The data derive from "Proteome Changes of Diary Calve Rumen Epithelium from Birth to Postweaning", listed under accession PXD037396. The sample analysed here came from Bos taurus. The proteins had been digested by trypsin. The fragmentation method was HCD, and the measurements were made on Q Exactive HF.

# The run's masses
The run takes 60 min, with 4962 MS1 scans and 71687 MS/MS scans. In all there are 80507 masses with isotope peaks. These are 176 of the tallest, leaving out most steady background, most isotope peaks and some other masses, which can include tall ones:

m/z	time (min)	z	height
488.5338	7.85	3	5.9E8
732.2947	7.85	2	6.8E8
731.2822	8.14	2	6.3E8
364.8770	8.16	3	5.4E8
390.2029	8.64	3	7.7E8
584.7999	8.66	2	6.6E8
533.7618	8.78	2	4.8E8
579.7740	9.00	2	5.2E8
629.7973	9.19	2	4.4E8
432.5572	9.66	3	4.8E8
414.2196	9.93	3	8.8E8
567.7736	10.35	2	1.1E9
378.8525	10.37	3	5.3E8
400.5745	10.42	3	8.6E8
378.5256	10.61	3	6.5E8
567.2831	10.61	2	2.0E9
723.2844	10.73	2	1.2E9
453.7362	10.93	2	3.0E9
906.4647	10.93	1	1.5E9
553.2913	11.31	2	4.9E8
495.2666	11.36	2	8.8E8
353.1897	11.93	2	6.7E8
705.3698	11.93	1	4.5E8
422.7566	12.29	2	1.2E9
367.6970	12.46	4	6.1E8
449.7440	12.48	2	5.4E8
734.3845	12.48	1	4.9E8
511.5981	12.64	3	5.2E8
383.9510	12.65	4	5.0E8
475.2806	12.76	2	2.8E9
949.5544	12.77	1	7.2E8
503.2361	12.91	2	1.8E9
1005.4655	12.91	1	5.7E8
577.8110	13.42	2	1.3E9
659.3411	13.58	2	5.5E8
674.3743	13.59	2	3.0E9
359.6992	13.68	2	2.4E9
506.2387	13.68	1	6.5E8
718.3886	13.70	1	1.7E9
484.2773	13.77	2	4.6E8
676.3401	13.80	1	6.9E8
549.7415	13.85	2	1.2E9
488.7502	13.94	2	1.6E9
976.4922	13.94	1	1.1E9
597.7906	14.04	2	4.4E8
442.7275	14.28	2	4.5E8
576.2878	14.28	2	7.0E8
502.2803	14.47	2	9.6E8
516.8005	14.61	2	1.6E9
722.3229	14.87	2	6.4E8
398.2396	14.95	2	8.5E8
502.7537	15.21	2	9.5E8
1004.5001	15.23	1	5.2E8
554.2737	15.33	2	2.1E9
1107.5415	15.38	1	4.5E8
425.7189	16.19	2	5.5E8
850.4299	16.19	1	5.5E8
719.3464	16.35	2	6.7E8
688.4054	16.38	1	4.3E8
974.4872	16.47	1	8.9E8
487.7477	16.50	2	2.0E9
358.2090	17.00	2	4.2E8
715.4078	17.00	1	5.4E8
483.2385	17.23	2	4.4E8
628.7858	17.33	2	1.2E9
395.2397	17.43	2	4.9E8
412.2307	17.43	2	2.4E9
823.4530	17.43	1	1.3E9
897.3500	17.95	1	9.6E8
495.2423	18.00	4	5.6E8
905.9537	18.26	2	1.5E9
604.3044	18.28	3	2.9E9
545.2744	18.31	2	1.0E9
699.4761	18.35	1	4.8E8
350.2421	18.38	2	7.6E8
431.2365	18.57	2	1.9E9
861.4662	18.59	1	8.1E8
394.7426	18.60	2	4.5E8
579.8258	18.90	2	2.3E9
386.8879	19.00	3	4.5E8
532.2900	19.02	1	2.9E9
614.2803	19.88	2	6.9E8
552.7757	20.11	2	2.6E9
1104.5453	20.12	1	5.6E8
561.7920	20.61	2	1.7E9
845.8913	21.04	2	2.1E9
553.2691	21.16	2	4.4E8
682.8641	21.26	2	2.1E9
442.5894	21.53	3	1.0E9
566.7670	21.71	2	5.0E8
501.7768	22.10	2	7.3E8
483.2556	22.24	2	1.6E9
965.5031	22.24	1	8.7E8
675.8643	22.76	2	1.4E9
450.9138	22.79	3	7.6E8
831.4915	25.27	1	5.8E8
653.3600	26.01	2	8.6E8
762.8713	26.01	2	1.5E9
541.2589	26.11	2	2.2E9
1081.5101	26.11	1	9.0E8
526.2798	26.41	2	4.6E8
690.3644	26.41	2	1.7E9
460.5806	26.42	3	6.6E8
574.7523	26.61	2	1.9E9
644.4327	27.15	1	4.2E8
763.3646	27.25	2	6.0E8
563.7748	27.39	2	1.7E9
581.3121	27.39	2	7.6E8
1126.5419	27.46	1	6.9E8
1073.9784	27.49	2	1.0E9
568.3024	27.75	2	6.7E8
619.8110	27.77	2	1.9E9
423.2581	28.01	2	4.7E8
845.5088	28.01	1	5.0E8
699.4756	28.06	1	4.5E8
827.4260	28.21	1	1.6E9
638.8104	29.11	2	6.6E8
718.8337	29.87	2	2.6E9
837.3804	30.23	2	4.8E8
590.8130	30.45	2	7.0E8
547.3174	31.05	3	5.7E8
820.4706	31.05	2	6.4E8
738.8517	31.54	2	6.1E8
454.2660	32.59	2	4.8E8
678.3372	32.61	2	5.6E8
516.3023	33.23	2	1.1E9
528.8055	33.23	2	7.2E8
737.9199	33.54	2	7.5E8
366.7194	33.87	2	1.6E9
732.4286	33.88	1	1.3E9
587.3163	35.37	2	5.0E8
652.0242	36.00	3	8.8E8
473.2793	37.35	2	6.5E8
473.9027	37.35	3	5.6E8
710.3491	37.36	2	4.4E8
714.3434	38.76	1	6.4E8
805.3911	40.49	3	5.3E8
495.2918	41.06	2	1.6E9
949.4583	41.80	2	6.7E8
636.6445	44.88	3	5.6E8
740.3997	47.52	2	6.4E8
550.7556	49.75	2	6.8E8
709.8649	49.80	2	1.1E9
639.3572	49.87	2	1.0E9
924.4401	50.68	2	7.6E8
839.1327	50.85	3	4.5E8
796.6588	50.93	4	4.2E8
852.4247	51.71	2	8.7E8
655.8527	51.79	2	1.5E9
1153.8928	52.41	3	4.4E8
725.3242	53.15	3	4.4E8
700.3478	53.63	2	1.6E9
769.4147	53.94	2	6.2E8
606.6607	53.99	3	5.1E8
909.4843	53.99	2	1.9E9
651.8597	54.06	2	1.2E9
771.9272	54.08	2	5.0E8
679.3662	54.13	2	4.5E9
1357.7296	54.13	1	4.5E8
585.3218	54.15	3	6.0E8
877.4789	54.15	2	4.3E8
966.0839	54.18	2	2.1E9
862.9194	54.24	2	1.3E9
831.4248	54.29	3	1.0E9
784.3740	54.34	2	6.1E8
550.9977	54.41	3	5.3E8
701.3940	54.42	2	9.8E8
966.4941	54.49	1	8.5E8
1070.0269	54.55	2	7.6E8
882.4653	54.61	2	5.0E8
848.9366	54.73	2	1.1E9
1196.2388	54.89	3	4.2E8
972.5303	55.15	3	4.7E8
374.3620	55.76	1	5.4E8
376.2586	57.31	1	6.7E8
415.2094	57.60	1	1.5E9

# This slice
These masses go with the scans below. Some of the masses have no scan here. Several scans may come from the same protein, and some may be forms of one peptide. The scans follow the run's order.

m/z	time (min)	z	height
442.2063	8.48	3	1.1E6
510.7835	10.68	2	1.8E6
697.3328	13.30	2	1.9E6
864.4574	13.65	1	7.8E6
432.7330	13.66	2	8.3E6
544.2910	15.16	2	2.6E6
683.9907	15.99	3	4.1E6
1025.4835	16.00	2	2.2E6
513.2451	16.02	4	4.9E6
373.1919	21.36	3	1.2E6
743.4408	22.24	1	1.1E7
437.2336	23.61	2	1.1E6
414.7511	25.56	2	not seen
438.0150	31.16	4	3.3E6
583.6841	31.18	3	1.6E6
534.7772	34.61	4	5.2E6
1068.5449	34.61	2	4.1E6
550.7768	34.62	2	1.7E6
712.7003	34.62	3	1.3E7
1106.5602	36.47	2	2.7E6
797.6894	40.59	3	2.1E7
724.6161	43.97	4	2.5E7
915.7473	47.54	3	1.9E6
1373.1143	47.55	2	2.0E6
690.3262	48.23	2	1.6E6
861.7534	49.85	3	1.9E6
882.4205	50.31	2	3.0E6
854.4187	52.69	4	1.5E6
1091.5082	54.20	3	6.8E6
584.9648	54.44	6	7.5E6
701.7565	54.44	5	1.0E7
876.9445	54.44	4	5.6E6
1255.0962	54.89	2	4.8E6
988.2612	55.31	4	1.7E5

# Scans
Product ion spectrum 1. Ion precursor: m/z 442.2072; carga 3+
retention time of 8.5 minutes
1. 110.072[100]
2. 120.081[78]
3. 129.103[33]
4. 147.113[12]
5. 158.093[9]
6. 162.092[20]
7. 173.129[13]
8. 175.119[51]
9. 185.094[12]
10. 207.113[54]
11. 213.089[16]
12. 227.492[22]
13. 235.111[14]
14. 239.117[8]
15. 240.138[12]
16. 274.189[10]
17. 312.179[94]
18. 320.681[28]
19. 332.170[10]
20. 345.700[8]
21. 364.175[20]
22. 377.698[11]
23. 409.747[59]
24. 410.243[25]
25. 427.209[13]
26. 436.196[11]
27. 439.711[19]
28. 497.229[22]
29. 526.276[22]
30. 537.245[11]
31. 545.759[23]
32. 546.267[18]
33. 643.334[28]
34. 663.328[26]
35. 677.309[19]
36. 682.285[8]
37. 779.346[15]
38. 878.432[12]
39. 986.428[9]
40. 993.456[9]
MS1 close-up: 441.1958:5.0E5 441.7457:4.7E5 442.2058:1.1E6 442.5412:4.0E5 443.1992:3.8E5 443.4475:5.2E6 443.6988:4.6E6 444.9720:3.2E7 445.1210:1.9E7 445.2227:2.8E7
Peak annotations: y1+ +R = 175.12, y2+ +H = 312.18, y3+ +D = 427.21, y4+ +V = 526.28, y5+ +H = 663.33, y5++ = 332.17, y7+ +SQ = 878.43, y7++ = 439.71, y8+ +D = 993.46, y8++ = 497.23, y9++ +P = 545.76, y9+++ = 364.18, b2+ +FS = 235.11, y1-NH3+ = 158.09, y9-NH3++ = 537.25, a2+ = 207.11, precursor-H2O+++ = 436.20, SP internal = 185.09, PD internal = 213.09, imm. H = 110.07, imm. F = 120.08
Peptide: FSPDSQHVDHR
How sure: secure
Protein: Partitioning defective 3 homolog (PARD3, A0A3Q1M590)

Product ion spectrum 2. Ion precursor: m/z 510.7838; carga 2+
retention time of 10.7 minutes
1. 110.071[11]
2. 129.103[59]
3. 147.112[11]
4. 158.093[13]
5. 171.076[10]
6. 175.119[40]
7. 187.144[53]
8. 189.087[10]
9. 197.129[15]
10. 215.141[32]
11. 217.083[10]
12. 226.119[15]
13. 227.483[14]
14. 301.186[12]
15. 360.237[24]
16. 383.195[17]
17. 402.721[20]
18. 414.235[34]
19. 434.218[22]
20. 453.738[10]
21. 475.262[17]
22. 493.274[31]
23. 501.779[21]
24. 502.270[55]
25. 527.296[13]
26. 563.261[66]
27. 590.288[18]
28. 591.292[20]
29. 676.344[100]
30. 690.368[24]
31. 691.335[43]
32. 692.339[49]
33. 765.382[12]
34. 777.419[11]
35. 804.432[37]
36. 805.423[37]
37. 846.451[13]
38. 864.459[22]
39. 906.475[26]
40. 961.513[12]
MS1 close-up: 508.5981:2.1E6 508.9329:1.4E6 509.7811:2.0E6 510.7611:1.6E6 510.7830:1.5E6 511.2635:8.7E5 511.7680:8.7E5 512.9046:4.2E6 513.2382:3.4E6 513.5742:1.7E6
Peak annotations: y1+ +R = 175.12, y7+ = 777.42, y8+ +S = 864.46, b5+ = 527.30, b8+ +YVG = 846.45, y1-NH3+ = 158.09, precursor-H2O++ = 501.78, precursor-NH3++ = 502.27
Peptide: RSSPVYVGR
How sure: secure
Protein: Protein-glutamine gamma-glutamyltransferase 2 (TGM2, P51176)

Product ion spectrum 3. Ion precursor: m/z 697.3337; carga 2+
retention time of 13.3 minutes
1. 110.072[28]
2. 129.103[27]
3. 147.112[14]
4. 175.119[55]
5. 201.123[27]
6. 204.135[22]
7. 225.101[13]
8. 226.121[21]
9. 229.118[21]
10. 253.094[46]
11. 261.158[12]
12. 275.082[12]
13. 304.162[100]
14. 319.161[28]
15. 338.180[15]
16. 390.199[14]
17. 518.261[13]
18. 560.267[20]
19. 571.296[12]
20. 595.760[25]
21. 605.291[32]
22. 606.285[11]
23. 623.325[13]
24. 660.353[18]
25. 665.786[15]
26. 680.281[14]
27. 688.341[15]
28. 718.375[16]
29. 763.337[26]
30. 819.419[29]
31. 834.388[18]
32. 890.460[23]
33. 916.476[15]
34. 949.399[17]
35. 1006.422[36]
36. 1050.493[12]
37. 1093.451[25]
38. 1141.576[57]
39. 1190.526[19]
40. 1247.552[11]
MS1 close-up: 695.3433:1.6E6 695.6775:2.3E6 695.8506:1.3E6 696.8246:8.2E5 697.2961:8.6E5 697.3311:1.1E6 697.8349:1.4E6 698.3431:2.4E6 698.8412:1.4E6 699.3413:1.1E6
Peak annotations: y1+ +K = 147.11, y2+ +N = 261.16, y5+ +PSD = 560.27, b12+ = 1247.55, y1-H2O+ = 129.10, y11-H2O+ = 1190.53
Peptide: KGSVEGFEPSDNK
How sure: probable
Protein: Signal recognition particle 14 kDa protein (SRP14, A6QQL9)

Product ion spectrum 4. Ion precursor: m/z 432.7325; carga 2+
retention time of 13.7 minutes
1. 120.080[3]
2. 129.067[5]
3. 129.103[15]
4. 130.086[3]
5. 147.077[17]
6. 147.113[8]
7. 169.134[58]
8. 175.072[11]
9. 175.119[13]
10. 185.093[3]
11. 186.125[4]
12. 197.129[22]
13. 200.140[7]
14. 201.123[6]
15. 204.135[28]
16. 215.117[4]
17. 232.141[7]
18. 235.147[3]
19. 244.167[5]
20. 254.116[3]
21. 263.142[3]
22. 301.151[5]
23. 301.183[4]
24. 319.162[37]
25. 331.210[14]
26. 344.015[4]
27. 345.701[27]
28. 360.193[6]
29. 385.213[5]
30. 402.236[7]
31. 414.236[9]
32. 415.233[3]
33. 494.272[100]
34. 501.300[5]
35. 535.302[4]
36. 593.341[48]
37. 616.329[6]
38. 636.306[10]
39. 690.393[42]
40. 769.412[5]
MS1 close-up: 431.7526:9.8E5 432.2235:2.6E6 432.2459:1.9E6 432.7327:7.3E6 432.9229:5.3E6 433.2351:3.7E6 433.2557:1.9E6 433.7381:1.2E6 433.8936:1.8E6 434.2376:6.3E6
Peak annotations: y1+ +R = 175.12, y2+ +G = 232.14, y3+ +V = 331.21, y4+ +Y = 494.27, y5+ +V = 593.34, y6+ +P = 690.39, y6++ = 345.70, b2+ +SS = 175.07, y2-NH3+ = 215.12, b3-H2O+ = 254.12, a2+ = 147.08, PV-CO internal = 169.13, SP internal = 185.09, PV internal = 197.13, VY internal = 263.14, PVY internal = 360.19
Peptide: SSPVYVGR
How sure: secure
Protein: Protein-glutamine gamma-glutamyltransferase 2 (TGM2, P51176)

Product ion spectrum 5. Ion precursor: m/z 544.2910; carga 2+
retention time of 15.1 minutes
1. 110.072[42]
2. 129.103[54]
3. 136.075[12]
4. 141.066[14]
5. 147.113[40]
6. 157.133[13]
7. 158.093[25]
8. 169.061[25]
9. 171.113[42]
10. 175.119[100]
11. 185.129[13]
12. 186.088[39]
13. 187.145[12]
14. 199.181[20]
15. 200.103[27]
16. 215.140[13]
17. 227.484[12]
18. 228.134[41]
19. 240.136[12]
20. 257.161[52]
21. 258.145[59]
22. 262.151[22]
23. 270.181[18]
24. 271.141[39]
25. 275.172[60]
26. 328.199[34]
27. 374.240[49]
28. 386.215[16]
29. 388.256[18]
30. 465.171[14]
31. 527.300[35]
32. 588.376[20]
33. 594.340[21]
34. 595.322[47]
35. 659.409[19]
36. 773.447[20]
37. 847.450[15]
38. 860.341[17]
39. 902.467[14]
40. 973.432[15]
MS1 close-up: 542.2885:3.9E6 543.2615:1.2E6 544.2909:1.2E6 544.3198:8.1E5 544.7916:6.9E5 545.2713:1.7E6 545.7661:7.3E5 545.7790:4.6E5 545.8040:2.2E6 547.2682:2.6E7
Peak annotations: y1+ +K = 147.11, y2+ +Q = 275.17, y3+ +L = 388.26, y5+ +SL = 588.38, y6+ +A = 659.41, y7+ +N = 773.45, b2+ +AN = 186.09, y1-H2O+ = 129.10, y2-H2O+ = 257.16, y2-NH3+ = 258.15, b2-NH3+ = 169.06, a2+ = 158.09
Peptide: ANENASLLQK
How sure: secure
Protein: CAP-Gly domain containing linker protein 1 (CLIP1, A0A3Q1MMB2)

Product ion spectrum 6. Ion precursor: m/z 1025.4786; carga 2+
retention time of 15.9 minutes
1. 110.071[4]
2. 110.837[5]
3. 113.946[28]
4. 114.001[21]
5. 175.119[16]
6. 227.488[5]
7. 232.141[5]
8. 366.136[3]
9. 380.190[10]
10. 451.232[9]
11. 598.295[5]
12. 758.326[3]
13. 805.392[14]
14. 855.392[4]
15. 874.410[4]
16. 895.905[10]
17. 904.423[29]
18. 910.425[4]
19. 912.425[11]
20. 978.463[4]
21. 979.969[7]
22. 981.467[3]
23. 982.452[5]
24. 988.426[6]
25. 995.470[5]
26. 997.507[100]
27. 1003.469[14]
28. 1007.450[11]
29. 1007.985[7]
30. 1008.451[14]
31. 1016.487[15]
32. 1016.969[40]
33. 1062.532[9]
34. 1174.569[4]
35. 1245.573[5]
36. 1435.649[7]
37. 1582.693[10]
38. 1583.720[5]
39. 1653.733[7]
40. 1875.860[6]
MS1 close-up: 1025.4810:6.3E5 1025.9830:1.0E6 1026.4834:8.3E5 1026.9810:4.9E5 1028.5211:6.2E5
Peak annotations: y1+ +R = 175.12, y7+ = 805.39, y9+ +TR = 1062.53, y15++ = 904.42, b3+ +LEH = 380.19, b4+ +A = 451.23, b5+ +F = 598.30, b6+ +C(cam) = 758.33, b8+ +TE = 988.43, b10+ +TR = 1245.57, b14++ = 874.41, b16+ +GA = 1875.86, y10-NH3+ = 1174.57, y12-NH3+ = 1435.65, y13-NH3+ = 1582.69, y14-NH3+ = 1653.73, y15-NH3++ = 895.91, precursor-H2O++ = 1016.49, precursor-NH3++ = 1016.97, imm. H = 110.07
Peptide: LEHAFC(cam)TETRPYNQGAR
How sure: secure
Protein: Methylthioribose-1-phosphate isomerase (MRI1, Q2NL31)

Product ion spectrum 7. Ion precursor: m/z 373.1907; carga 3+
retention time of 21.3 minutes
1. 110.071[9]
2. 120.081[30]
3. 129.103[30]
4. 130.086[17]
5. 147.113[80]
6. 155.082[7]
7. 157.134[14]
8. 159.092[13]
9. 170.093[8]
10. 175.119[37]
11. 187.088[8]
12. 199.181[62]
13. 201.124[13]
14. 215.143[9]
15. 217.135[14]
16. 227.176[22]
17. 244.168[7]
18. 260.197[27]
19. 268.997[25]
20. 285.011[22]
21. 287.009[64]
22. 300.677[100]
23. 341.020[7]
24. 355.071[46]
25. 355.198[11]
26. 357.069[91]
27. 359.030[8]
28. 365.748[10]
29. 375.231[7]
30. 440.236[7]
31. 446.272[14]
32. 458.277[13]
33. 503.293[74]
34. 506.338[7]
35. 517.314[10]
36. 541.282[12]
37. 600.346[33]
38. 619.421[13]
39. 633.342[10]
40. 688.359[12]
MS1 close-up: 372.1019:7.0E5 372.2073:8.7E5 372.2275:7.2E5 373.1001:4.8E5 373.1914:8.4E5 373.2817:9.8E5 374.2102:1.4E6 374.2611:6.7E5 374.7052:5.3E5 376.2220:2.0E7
Peak annotations: y1+ +R = 175.12, y3+ +HQ = 440.24, y4+ +T = 541.28, y5+ +F = 688.36, imm. H = 110.07, imm. F = 120.08
Peptide: NMALFTHQR
How sure: probable
Protein: Thymocyte nuclear protein 1 (THYN1, A0AAA9TG00)

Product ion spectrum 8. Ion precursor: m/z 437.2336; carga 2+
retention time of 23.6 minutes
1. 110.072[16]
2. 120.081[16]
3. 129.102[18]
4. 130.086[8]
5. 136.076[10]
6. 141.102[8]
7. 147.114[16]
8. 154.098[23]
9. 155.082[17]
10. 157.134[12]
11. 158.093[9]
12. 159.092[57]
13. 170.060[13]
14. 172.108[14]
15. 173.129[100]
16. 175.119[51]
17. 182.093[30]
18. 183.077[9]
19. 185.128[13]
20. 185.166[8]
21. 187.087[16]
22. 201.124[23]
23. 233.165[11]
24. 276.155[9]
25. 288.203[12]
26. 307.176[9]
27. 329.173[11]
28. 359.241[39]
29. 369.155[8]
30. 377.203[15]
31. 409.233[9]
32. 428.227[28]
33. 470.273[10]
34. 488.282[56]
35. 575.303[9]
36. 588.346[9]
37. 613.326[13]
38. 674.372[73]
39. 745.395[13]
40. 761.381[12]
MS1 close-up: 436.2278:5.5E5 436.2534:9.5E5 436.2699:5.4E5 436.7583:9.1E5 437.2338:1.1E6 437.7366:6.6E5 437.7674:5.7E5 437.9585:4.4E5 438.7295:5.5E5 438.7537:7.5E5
Peak annotations: y1+ +R = 175.12, y2+ +I = 288.20, y3+ +A = 359.24, y4+ +E = 488.28, y5+ +W = 674.37, y6+ +A = 745.40, y1-NH3+ = 158.09, y4-H2O+ = 470.27, y5-NH3++ = 329.17, b2-H2O+ = 182.09, b2-NH3+ = 183.08, b3-NH3+ = 369.16, a2+ = 172.11, precursor-H2O++ = 428.23, AI-CO internal = 157.13, AI internal = 185.13, imm. W = 159.09
Peptide: QAWEAIR
How sure: secure
Protein: Methylthioribose-1-phosphate isomerase (MRI1, Q2NL31)

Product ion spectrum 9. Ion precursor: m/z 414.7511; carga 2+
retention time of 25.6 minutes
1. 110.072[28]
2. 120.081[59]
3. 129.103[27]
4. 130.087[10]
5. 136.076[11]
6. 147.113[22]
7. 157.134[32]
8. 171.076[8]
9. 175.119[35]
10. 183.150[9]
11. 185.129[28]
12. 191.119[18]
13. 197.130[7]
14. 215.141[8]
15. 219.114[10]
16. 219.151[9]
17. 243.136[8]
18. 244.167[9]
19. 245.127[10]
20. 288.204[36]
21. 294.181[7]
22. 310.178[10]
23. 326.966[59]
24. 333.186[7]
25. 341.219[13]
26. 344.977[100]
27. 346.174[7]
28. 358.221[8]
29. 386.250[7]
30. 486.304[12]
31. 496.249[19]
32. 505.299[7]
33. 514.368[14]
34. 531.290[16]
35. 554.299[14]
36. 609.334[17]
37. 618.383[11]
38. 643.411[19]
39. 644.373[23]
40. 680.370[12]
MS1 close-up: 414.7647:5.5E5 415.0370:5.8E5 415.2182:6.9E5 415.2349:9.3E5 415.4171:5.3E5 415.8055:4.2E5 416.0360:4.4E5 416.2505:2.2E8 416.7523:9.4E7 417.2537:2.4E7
Peak annotations: y1+ +R = 175.12, y2+ +I = 288.20, y4+ +QD = 531.29, y5+ +I = 644.37, b2+ +AL = 185.13, a2+ = 157.13
Peptide: ALIQDIR
How sure: outside chance
Other possibilities: ALLQDLR [outside chance]
Mass alone cannot separate the I and L versions.
Protein: Serine/threonine-protein kinase VRK3 (VRK3, Q2YDN8), if the peptide is right

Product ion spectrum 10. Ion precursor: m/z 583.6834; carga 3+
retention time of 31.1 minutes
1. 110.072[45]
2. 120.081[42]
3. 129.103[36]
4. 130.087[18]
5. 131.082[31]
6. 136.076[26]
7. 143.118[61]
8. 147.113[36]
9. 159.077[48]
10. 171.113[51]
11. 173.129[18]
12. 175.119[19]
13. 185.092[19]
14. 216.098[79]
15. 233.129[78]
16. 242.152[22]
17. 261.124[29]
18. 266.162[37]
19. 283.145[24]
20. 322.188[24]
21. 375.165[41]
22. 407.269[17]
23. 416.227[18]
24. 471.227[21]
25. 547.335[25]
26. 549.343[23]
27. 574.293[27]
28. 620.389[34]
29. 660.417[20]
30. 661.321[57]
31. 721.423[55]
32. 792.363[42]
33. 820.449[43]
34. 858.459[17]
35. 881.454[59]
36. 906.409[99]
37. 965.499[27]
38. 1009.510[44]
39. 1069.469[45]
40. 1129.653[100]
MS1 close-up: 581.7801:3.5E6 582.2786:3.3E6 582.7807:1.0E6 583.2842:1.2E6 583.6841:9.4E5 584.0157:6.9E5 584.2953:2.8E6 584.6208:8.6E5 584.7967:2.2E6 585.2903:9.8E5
Peak annotations: y1+ +K = 147.11, y4+ +FRP = 547.34, y5+ +L = 660.42, y6+ +C(cam) = 820.45, y9+ +PVL = 1129.65, b2+ +AV = 171.11, b3+ +A = 242.15, b6+ +LHK = 620.39, y1-H2O+ = 129.10, y1-NH3+ = 130.09, a2+ = 143.12, ALH internal = 322.19, imm. H = 110.07, imm. F = 120.08
Peptide: AVALHKPVLC(cam)LFRPK
How sure: secure
Protein: 2'-deoxynucleoside 5'-phosphate N-hydrolase 1 (DNPH1, E1BM28)

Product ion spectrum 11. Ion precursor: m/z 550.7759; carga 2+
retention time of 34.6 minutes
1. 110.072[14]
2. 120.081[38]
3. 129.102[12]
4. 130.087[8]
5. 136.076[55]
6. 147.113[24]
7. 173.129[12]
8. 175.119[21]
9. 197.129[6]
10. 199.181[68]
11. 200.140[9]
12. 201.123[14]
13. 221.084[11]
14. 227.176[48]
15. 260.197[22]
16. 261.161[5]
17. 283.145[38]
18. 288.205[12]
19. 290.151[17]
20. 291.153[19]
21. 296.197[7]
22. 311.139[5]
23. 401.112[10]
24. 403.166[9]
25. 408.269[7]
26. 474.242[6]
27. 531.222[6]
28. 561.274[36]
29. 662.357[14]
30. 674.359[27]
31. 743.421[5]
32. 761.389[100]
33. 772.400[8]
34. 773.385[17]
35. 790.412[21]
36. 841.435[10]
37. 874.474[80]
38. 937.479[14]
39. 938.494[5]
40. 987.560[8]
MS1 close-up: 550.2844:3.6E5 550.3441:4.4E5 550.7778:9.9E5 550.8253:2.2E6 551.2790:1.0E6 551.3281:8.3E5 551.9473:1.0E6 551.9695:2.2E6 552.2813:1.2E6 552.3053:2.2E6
Peak annotations: y1+ +K = 147.11, y2+ +L = 260.20, y5+ +C(cam)EL = 662.36, y6+ +Q = 790.41, y7+ +F = 937.48, b2+ +YF = 311.14, y1-H2O+ = 129.10, y1-NH3+ = 130.09, y6-H2O+ = 772.40, y6-NH3+ = 773.39, a2+ = 283.15, C(cam)EL internal = 403.17, QC(cam)EL internal = 531.22, imm. F = 120.08, imm. Y = 136.08
Peptide: YFQC(cam)ELLK
How sure: secure
Protein: CAP-Gly domain containing linker protein 1 (CLIP1, A0A3Q1MMB2)

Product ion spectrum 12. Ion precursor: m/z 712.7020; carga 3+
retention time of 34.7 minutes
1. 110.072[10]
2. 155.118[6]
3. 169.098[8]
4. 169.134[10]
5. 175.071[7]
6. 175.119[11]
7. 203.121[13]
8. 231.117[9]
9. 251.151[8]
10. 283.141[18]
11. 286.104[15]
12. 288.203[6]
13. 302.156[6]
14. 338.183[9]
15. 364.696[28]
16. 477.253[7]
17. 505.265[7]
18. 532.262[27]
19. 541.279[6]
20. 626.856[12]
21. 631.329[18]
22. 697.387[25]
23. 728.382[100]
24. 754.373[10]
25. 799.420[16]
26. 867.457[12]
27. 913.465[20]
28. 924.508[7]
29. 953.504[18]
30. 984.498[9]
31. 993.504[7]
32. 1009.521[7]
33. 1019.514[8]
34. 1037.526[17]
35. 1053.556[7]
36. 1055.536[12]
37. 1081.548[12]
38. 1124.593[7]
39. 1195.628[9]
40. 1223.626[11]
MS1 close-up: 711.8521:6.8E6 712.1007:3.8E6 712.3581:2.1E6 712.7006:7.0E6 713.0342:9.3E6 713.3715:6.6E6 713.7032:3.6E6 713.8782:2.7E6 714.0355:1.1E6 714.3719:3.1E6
Peak annotations: y1+ +R = 175.12, y2+ +Y = 338.18, y4+ +GH = 532.26, y5+ +V = 631.33, y6+ +P = 728.38, y6++ = 364.70, y7+ +A = 799.42, y8+ +N = 913.47, y9+ +A = 984.50, y10+ +P = 1081.55, y10++ = 541.28, b7+ = 754.37, b8+ +L = 867.46, b10+ +ST = 1055.54, b12+ +PA = 1223.63, b3-H2O+ = 286.10, b10-H2O+ = 1037.53, a2+ = 175.07, a12+ = 1195.63, PA internal = 169.10, LH internal = 251.15, PAN internal = 283.14, imm. H = 110.07
Peptide: DSTLSLHLSTPANAPVGHYR
How sure: secure
Protein: Protein-glutamine gamma-glutamyltransferase 2 (TGM2, P51176)

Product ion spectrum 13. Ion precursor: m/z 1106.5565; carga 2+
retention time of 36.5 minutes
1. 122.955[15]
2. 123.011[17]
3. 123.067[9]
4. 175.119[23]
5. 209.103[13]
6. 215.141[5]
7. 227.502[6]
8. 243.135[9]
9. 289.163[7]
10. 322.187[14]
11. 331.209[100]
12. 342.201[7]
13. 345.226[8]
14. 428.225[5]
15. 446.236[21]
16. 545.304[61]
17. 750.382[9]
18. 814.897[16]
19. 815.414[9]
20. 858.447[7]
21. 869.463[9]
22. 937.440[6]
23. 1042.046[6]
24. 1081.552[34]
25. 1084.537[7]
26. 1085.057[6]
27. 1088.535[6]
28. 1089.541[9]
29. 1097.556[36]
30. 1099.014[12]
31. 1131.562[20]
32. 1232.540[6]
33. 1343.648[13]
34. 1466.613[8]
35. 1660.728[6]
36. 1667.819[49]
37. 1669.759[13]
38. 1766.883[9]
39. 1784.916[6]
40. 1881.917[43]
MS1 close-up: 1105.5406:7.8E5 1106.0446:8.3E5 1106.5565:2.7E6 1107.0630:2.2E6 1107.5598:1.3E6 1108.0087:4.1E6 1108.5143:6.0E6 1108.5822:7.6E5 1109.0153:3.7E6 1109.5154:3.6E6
Peak annotations: y1+ +R = 175.12, y3+ +GV = 331.21, y4+ +N(deam) = 446.24, y5+ +V = 545.30, y10+ = 1131.56, y12+ +PD = 1343.65, y13++ +R = 750.38, y14++ +E = 814.90, y18++ = 1042.05, b2+ +EI = 243.14, b3+ +V = 342.20, b7+ = 869.46, b9+ +PD = 1081.55, b14+ = 1667.82, b15+ +V = 1766.88, b16+ +N(deam) = 1881.92, y4-H2O+ = 428.23, a2+ = 215.14, precursor-H2O++ = 1097.56
Peptide: EIVIEERPDQELTDVN(deam)GVR
How sure: secure
Protein: Methylthioribose-1-phosphate isomerase (MRI1, Q2NL31)

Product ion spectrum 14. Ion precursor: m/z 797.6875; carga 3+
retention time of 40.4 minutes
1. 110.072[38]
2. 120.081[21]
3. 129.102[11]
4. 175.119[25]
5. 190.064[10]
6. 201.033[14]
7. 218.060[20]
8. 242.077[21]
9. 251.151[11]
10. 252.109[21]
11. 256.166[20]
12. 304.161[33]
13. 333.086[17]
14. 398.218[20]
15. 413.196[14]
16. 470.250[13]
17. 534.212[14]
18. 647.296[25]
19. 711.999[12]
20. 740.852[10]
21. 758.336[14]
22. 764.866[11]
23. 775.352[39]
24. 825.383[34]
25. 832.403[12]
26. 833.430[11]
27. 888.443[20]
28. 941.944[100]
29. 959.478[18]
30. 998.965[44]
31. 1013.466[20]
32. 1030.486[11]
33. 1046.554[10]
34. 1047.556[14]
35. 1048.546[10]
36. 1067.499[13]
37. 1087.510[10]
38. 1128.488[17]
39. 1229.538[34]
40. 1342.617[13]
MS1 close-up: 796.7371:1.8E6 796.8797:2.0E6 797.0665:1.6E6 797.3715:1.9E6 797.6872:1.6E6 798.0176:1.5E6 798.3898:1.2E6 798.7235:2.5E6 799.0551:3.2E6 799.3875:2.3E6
Peak annotations: y1+ +R = 175.12, y4+ +HTG = 470.25, y7+ +PEE = 825.38, y7++ = 413.20, y9+ +ST = 1013.47, y10+ +N(deam) = 1128.49, y11+ +T = 1229.54, y12+ +I = 1342.62, b2+ +GC(cam) = 218.06, b3+ +D = 333.09, a2+ = 190.06, imm. H = 110.07, imm. F = 120.08
Peptide: GC(cam)DFDVFAHITN(deam)STPEEHTGR
How sure: probable
Protein: Protein-glutamine gamma-glutamyltransferase 2 (TGM2, P51176)

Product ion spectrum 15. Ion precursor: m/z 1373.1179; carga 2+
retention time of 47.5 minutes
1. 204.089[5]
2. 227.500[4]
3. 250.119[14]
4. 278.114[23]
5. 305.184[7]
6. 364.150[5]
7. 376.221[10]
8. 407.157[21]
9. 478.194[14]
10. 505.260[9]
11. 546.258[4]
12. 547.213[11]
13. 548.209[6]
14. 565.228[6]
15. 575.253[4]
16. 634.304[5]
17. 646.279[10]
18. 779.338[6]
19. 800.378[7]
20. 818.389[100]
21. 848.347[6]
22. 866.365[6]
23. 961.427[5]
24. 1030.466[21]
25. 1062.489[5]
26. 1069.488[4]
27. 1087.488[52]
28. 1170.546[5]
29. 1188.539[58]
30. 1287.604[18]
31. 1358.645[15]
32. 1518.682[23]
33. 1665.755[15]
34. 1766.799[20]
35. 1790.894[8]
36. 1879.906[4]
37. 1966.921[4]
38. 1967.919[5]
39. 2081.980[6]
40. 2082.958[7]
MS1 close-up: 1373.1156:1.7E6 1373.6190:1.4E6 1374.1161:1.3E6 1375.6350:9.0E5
Peak annotations: y3+ +GTK = 305.18, y4+ +A = 376.22, y5+ +E = 505.26, y6+ +E = 634.30, y8+ +PS = 818.39, y10+ +PD = 1030.47, y11+ +G = 1087.49, y12+ +T = 1188.54, y13+ +V = 1287.60, y14+ +A = 1358.65, y15+ +C(cam) = 1518.68, y16+ +F = 1665.76, y17+ +T = 1766.80, y18+ +L = 1879.91, y19+ +S = 1966.92, b2+ +NY = 278.11, b3+ +E = 407.16, b4+ +A = 478.19, b5+ +S = 565.23, b8+ +VDS = 866.37, y8-H2O+ = 800.38, y11-H2O+ = 1069.49, y12-H2O+ = 1170.55, b5-H2O+ = 547.21, b5-NH3+ = 548.21, b6-H2O+ = 646.28, b8-H2O+ = 848.35, b9-H2O+ = 961.43, b10-H2O+ = 1062.49, a2+ = 250.12, YEA internal = 364.15, y19+ isotope = 1967.92
Peptide: NYEASVDSLTFC(cam)AVTGPDPSEEAGTK
How sure: secure
Protein: Protein-glutamine gamma-glutamyltransferase 2 (TGM2, P51176)

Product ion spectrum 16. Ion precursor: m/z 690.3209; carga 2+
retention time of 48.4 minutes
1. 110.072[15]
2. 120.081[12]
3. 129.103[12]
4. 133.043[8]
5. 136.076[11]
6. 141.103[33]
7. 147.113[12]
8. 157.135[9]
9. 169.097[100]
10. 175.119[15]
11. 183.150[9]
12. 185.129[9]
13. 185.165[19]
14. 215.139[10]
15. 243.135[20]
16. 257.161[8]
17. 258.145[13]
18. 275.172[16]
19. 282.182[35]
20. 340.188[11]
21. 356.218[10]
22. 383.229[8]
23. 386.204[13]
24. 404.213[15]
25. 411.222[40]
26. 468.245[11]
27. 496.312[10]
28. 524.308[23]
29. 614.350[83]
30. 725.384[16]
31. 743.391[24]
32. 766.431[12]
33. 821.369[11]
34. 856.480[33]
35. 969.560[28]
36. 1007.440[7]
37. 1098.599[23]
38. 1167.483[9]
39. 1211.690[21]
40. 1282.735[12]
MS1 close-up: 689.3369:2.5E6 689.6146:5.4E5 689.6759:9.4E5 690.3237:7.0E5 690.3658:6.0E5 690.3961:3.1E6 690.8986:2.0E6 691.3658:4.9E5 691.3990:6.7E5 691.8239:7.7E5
Peak annotations: y1+ +K = 147.11, y7+ = 821.37, y8+ +W = 1007.44, y9+ +C(cam) = 1167.48, y1-H2O+ = 129.10, a2+ = 185.17, imm. C(cam) = 133.04
Peptide: VIC(cam)WAEDMLDK
How sure: probable
Protein: Methylthioribose-1-phosphate isomerase (MRI1, Q2NL31)

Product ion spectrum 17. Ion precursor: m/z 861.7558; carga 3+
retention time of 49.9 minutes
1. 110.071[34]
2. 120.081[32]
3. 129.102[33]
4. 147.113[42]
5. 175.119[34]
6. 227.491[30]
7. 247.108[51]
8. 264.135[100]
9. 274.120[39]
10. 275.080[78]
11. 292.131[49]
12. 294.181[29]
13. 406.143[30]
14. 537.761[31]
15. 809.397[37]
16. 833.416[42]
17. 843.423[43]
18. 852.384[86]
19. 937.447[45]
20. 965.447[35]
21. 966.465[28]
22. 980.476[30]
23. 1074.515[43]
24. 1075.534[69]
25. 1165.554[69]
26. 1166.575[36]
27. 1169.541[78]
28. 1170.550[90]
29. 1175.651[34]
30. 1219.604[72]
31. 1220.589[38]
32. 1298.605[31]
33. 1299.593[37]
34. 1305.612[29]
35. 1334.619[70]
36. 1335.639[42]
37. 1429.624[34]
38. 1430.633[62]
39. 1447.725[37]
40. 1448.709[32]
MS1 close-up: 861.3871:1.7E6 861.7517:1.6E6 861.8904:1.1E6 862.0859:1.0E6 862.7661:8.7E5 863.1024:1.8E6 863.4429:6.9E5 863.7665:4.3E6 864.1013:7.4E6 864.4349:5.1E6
Peak annotations: y1+ +K = 147.11, y10+ = 1165.55, b13+ = 1305.61, b22++ = 1169.54, y1-H2O+ = 129.10, y8-NH3+ = 937.45, b19-NH3++ = 980.48, imm. H = 110.07, imm. F = 120.08
Peptide: VEPVGHADTGVENIPNFSLDDMVK
How sure: uncertain
Protein: Partitioning defective 3 homolog (PARD3, A0A3Q1M590), if the peptide is right

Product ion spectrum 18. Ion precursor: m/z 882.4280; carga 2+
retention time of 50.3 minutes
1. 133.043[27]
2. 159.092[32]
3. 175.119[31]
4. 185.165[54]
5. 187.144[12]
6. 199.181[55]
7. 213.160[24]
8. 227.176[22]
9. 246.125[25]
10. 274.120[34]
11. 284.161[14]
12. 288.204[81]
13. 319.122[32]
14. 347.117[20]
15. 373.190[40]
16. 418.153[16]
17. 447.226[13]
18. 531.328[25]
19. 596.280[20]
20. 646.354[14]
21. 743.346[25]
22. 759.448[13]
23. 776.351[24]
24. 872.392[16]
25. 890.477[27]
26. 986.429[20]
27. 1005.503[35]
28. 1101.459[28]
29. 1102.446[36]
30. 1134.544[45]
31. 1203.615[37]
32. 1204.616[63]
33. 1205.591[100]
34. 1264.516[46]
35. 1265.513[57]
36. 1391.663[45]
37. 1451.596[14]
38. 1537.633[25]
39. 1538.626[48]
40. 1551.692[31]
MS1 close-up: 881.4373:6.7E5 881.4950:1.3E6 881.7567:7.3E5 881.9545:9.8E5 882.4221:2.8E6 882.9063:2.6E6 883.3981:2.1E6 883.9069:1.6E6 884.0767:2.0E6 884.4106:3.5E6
Relative to scan 16, the neutral mass is about 384.21 Da heavier. Shifted by that mass: that scan's y1+ to 531.33 (y4+ here), y7+ to 1205.59 (y10+ here), y8+ to 1391.66 (y11+ here), y9+ to 1551.69 (y12+ here).
Peak annotations: y1+ +R = 175.12, y2+ +L = 288.20, y4+ +KD = 531.33, y5+ +D = 646.35, y7+ +ML = 890.48, y8+ +D = 1005.50, y9+ +E = 1134.54, y10+ +A = 1205.59, y11+ +W = 1391.66, y12+ +C(cam) = 1551.69, y12++ = 776.35, b2+ +VI = 213.16, b3+ +C(cam) = 373.19, a2+ = 185.17, IC(cam) internal = 274.12, C(cam)W-CO internal = 319.12, C(cam)W internal = 347.12, C(cam)WA internal = 418.15, imm. C(cam) = 133.04, imm. W = 159.09
Peptide: VIC(cam)WAEDMLDKDLR
How sure: secure
Protein: Methylthioribose-1-phosphate isomerase (MRI1, Q2NL31)
Likely co-fragmented peptide: LISWYDNEFGYSNR, charge 2, m/z 882.39; its peaks: b2+ = 227.18, y5+ = 596.28, y6+ = 743.35, y7+ = 872.39, y8+ = 986.43, y9+ = 1101.46, y12+ = 1537.63

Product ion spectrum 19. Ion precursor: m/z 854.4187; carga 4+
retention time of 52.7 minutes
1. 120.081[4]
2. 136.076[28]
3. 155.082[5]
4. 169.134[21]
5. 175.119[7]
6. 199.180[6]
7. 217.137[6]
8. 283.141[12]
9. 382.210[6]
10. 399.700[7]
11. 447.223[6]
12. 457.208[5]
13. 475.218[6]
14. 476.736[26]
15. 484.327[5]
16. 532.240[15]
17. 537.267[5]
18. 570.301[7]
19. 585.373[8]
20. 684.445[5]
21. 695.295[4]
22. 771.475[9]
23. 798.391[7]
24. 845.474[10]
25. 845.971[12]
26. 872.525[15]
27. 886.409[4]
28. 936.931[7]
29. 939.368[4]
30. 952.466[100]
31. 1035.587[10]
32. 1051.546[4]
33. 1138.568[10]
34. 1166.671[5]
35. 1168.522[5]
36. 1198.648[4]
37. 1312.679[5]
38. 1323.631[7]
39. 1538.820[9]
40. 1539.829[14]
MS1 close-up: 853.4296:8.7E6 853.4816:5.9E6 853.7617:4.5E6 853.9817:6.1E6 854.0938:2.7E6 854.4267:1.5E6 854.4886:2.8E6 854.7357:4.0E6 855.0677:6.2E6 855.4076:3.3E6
Peak annotations: y1+ +R = 175.12, y4+ +PVL = 484.33, y5+ +T = 585.37, y6+ +V = 684.45, y7+ +S = 771.48, y8+ +T = 872.53, y9+ +Y = 1035.59, y10+ +Y = 1198.65, b16++ = 886.41, b17++ +T = 936.93, b3-NH3+ = 283.14, imm. F = 120.08, imm. Y = 136.08
Peptide: GKNQAFIEMHTEEAANTMVNYYTSVTPVLR
How sure: probable
Protein: Polypyrimidine tract-binding protein 1 (PTBP1, Q8WN55)

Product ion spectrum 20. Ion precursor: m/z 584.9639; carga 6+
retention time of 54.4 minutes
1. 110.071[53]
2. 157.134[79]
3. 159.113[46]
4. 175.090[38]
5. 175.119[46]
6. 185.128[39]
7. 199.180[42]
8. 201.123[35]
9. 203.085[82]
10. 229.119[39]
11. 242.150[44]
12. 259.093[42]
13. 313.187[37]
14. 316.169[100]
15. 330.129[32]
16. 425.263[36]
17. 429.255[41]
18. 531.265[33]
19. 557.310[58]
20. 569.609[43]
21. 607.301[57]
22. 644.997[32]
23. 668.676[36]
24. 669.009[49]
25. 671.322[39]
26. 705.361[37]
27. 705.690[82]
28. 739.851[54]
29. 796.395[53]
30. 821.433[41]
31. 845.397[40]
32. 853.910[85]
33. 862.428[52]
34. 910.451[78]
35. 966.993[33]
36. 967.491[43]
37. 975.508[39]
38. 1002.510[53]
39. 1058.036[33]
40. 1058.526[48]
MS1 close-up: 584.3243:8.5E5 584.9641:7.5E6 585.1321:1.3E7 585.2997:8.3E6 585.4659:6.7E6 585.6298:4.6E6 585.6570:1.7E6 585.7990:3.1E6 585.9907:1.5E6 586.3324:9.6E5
Peak annotations: y1+ +R = 175.12, y3+ +HL = 425.26, y7+ = 862.43, y8+ +L = 975.51, y11++ +NHD = 671.32, y12++ +H = 739.85, y13++ +L = 796.40, y13+++ = 531.27, y14++ +D = 853.91, y14+++ = 569.61, y15++ +I = 910.45, y15+++ = 607.30, y16++ +L = 966.99, y16+++ = 645.00, y17++ +A = 1002.51, y17+++ = 668.68, b2+ +MA = 203.09, b3+ +L = 316.17, b4+ +I = 429.26, b5+ +Q = 557.31, y7-NH3+ = 845.40, y18-NH3++ = 1058.04, a2+ = 175.09, AL-CO internal = 157.13, AL internal = 185.13, VE-CO internal = 201.12, VE internal = 229.12, IQ internal = 242.15, EE internal = 259.09, AIQ internal = 313.19, EEA internal = 330.13, imm. H = 110.07, y17+++ isotope = 669.01, y16++ isotope = 967.49
Peptide: MALIQMGSVEEAIQALIDLHNHDLGENHHLR
How sure: secure
Protein: Polypyrimidine tract-binding protein 1 (PTBP1, Q8WN55)

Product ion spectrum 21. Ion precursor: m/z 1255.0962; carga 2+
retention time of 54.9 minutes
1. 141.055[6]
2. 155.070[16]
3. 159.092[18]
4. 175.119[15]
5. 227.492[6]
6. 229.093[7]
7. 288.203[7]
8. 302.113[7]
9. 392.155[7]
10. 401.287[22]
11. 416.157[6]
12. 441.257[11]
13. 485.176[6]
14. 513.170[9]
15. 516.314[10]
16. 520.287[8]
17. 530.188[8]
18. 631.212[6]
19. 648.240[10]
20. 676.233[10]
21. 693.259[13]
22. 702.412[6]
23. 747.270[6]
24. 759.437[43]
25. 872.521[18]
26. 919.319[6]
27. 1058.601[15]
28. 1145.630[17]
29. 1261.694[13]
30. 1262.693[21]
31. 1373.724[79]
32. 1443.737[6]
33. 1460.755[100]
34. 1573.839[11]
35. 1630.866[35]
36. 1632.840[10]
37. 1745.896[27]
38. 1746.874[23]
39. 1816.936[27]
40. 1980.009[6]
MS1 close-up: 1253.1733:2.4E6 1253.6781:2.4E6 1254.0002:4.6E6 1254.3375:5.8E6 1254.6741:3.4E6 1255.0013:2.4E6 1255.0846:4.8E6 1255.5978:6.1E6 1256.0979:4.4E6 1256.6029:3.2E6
Peak annotations: y1+ +R = 175.12, y2+ +L = 288.20, y3+ +I = 401.29, y4+ +D = 516.31, y6+ +SV = 702.41, y7+ +G = 759.44, y8+ +I = 872.52, y9+ +W = 1058.60, y10+ +S = 1145.63, y12+ +PM = 1373.72, y13+ +S = 1460.76, y14+ +I = 1573.84, y15+ +G = 1630.87, y16+ +D = 1745.90, y17+ +A = 1816.94, y18+ +Y = 1980.01, b2+ +WD = 302.11, b3+ +N = 416.16, b5+ +NY = 693.26, y13-NH3+ = 1443.74, b4-NH3+ = 513.17, b5-NH3+ = 676.23, b6-NH3+ = 747.27, b8-NH3+ = 919.32, NN internal = 229.09, NNY internal = 392.16, imm. W = 159.09
Peptide: WDNNYADGISPMSWIGSVDILR
How sure: secure
Protein: Protein-glutamine gamma-glutamyltransferase 2 (TGM2, P51176)

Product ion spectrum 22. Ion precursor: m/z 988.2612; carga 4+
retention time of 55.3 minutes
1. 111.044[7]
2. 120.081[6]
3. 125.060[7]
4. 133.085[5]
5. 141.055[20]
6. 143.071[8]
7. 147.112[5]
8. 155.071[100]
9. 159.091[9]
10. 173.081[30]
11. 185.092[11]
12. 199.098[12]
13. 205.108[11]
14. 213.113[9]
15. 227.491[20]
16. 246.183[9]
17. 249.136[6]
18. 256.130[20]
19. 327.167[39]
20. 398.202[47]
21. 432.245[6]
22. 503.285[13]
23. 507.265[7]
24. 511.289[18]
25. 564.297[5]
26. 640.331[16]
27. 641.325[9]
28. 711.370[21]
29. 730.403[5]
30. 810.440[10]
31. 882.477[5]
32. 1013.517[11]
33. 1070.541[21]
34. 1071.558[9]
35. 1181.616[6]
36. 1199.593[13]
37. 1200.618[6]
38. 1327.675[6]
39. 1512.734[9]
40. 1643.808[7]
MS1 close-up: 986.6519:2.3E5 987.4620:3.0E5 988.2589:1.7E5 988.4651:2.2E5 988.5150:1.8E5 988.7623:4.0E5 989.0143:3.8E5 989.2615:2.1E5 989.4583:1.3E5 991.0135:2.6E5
Peak annotations: y1+ +K = 147.11, y2+ +V = 246.18, y4+ +AD = 432.25, y5+ +A = 503.29, y7+ +QV = 730.40, y10+ +PAD = 1013.52, y10++ = 507.27, y11+ +G = 1070.54, y12+ +E = 1199.59, y13+ +Q = 1327.68, y15+ +GQ = 1512.73, b2+ +(ac)-AA = 185.09, b3+ +A = 256.13, b4+ +A = 327.17, b5+ +A = 398.20, b6+ +L = 511.29, b7+ +E = 640.33, b8+ +A = 711.37, b9+ +V = 810.44, imm. F = 120.08, imm. W = 159.09
Peptide: (ac)-AAAAALEAVAPLGTLWGLVQDFVMGQQEGPADQVAADVK
How sure: probable
Protein: MMS19 nucleotide excision repair protein homolog (MMS19, E1BP36)

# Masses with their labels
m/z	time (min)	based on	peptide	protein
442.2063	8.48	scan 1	FSPDSQHVDHR	PARD3
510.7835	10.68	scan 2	RSSPVYVGR	TGM2
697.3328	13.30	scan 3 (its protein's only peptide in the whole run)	KGSVEGFEPSDNK	SRP14 (rests on one peptide)
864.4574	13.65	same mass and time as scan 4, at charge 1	SSPVYVGR	TGM2
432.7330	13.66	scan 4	SSPVYVGR	TGM2
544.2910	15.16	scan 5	ANENASLLQK	CLIP1
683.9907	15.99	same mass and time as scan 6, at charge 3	LEHAFC(cam)TETRPYNQGAR	MRI1
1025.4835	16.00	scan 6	LEHAFC(cam)TETRPYNQGAR	MRI1
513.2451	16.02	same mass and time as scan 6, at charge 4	LEHAFC(cam)TETRPYNQGAR	MRI1
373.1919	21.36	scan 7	NMALFTHQR	THYN1
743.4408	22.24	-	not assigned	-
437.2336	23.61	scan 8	QAWEAIR	MRI1
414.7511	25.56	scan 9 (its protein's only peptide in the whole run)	ALIQDIR (only a guess)	VRK3, if the peptide is right (rests on one peptide)
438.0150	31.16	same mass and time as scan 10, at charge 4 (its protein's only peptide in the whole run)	AVALHKPVLC(cam)LFRPK	DNPH1 (rests on one peptide)
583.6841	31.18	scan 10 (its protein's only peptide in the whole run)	AVALHKPVLC(cam)LFRPK	DNPH1 (rests on one peptide)
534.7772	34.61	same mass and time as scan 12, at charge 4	DSTLSLHLSTPANAPVGHYR	TGM2
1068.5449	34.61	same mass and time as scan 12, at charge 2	DSTLSLHLSTPANAPVGHYR	TGM2
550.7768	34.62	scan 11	YFQC(cam)ELLK	CLIP1
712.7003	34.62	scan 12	DSTLSLHLSTPANAPVGHYR	TGM2
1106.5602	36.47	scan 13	EIVIEERPDQELTDVN(deam)GVR	MRI1
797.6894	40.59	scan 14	GC(cam)DFDVFAHITN(deam)STPEEHTGR	TGM2
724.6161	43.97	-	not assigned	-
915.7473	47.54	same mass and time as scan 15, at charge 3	NYEASVDSLTFC(cam)AVTGPDPSEEAGTK	TGM2
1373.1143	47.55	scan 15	NYEASVDSLTFC(cam)AVTGPDPSEEAGTK	TGM2
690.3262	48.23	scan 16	VIC(cam)WAEDMLDK	MRI1
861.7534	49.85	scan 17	VEPVGHADTGVENIPNFSLDDMVK (uncertain)	PARD3, if the peptide is right
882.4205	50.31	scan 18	VIC(cam)WAEDMLDKDLR	MRI1
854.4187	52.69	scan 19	GKNQAFIEMHTEEAANTMVNYYTSVTPVLR	PTBP1
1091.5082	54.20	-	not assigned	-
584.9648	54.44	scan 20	MALIQMGSVEEAIQALIDLHNHDLGENHHLR	PTBP1
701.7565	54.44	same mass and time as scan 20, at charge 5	MALIQMGSVEEAIQALIDLHNHDLGENHHLR	PTBP1
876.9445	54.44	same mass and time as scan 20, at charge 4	MALIQMGSVEEAIQALIDLHNHDLGENHHLR	PTBP1
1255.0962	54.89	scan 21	WDNNYADGISPMSWIGSVDILR	TGM2
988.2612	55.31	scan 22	(ac)-AAAAALEAVAPLGTLWGLVQDFVMGQQEGPADQVAADVK	MMS19

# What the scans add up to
- Scans 2, 4, 12, 14, 15 and 21: 6 peptides of Protein-glutamine gamma-glutamyltransferase 2 (TGM2, P51176). These scans cover residues 49-74, 97-116, 214-222, 241-262 and 486-506 of its 687 residues.
- Scans 5 and 11: 2 peptides of CAP-Gly domain containing linker protein 1 (CLIP1, A0A3Q1MMB2). These scans cover residues 108-115 and 957-966 of its 2215 residues.
- Scans 6, 8, 13, 16 and 18: 5 peptides of Methylthioribose-1-phosphate isomerase (MRI1, Q2NL31). These scans cover residues 35-41, 125-138, 194-210 and 294-312 of its 358 residues.
- Scans 19 and 20: 2 peptides of Polypyrimidine tract-binding protein 1 (PTBP1, Q8WN55). These scans cover residues 93-122 and 519-549 of its 557 residues.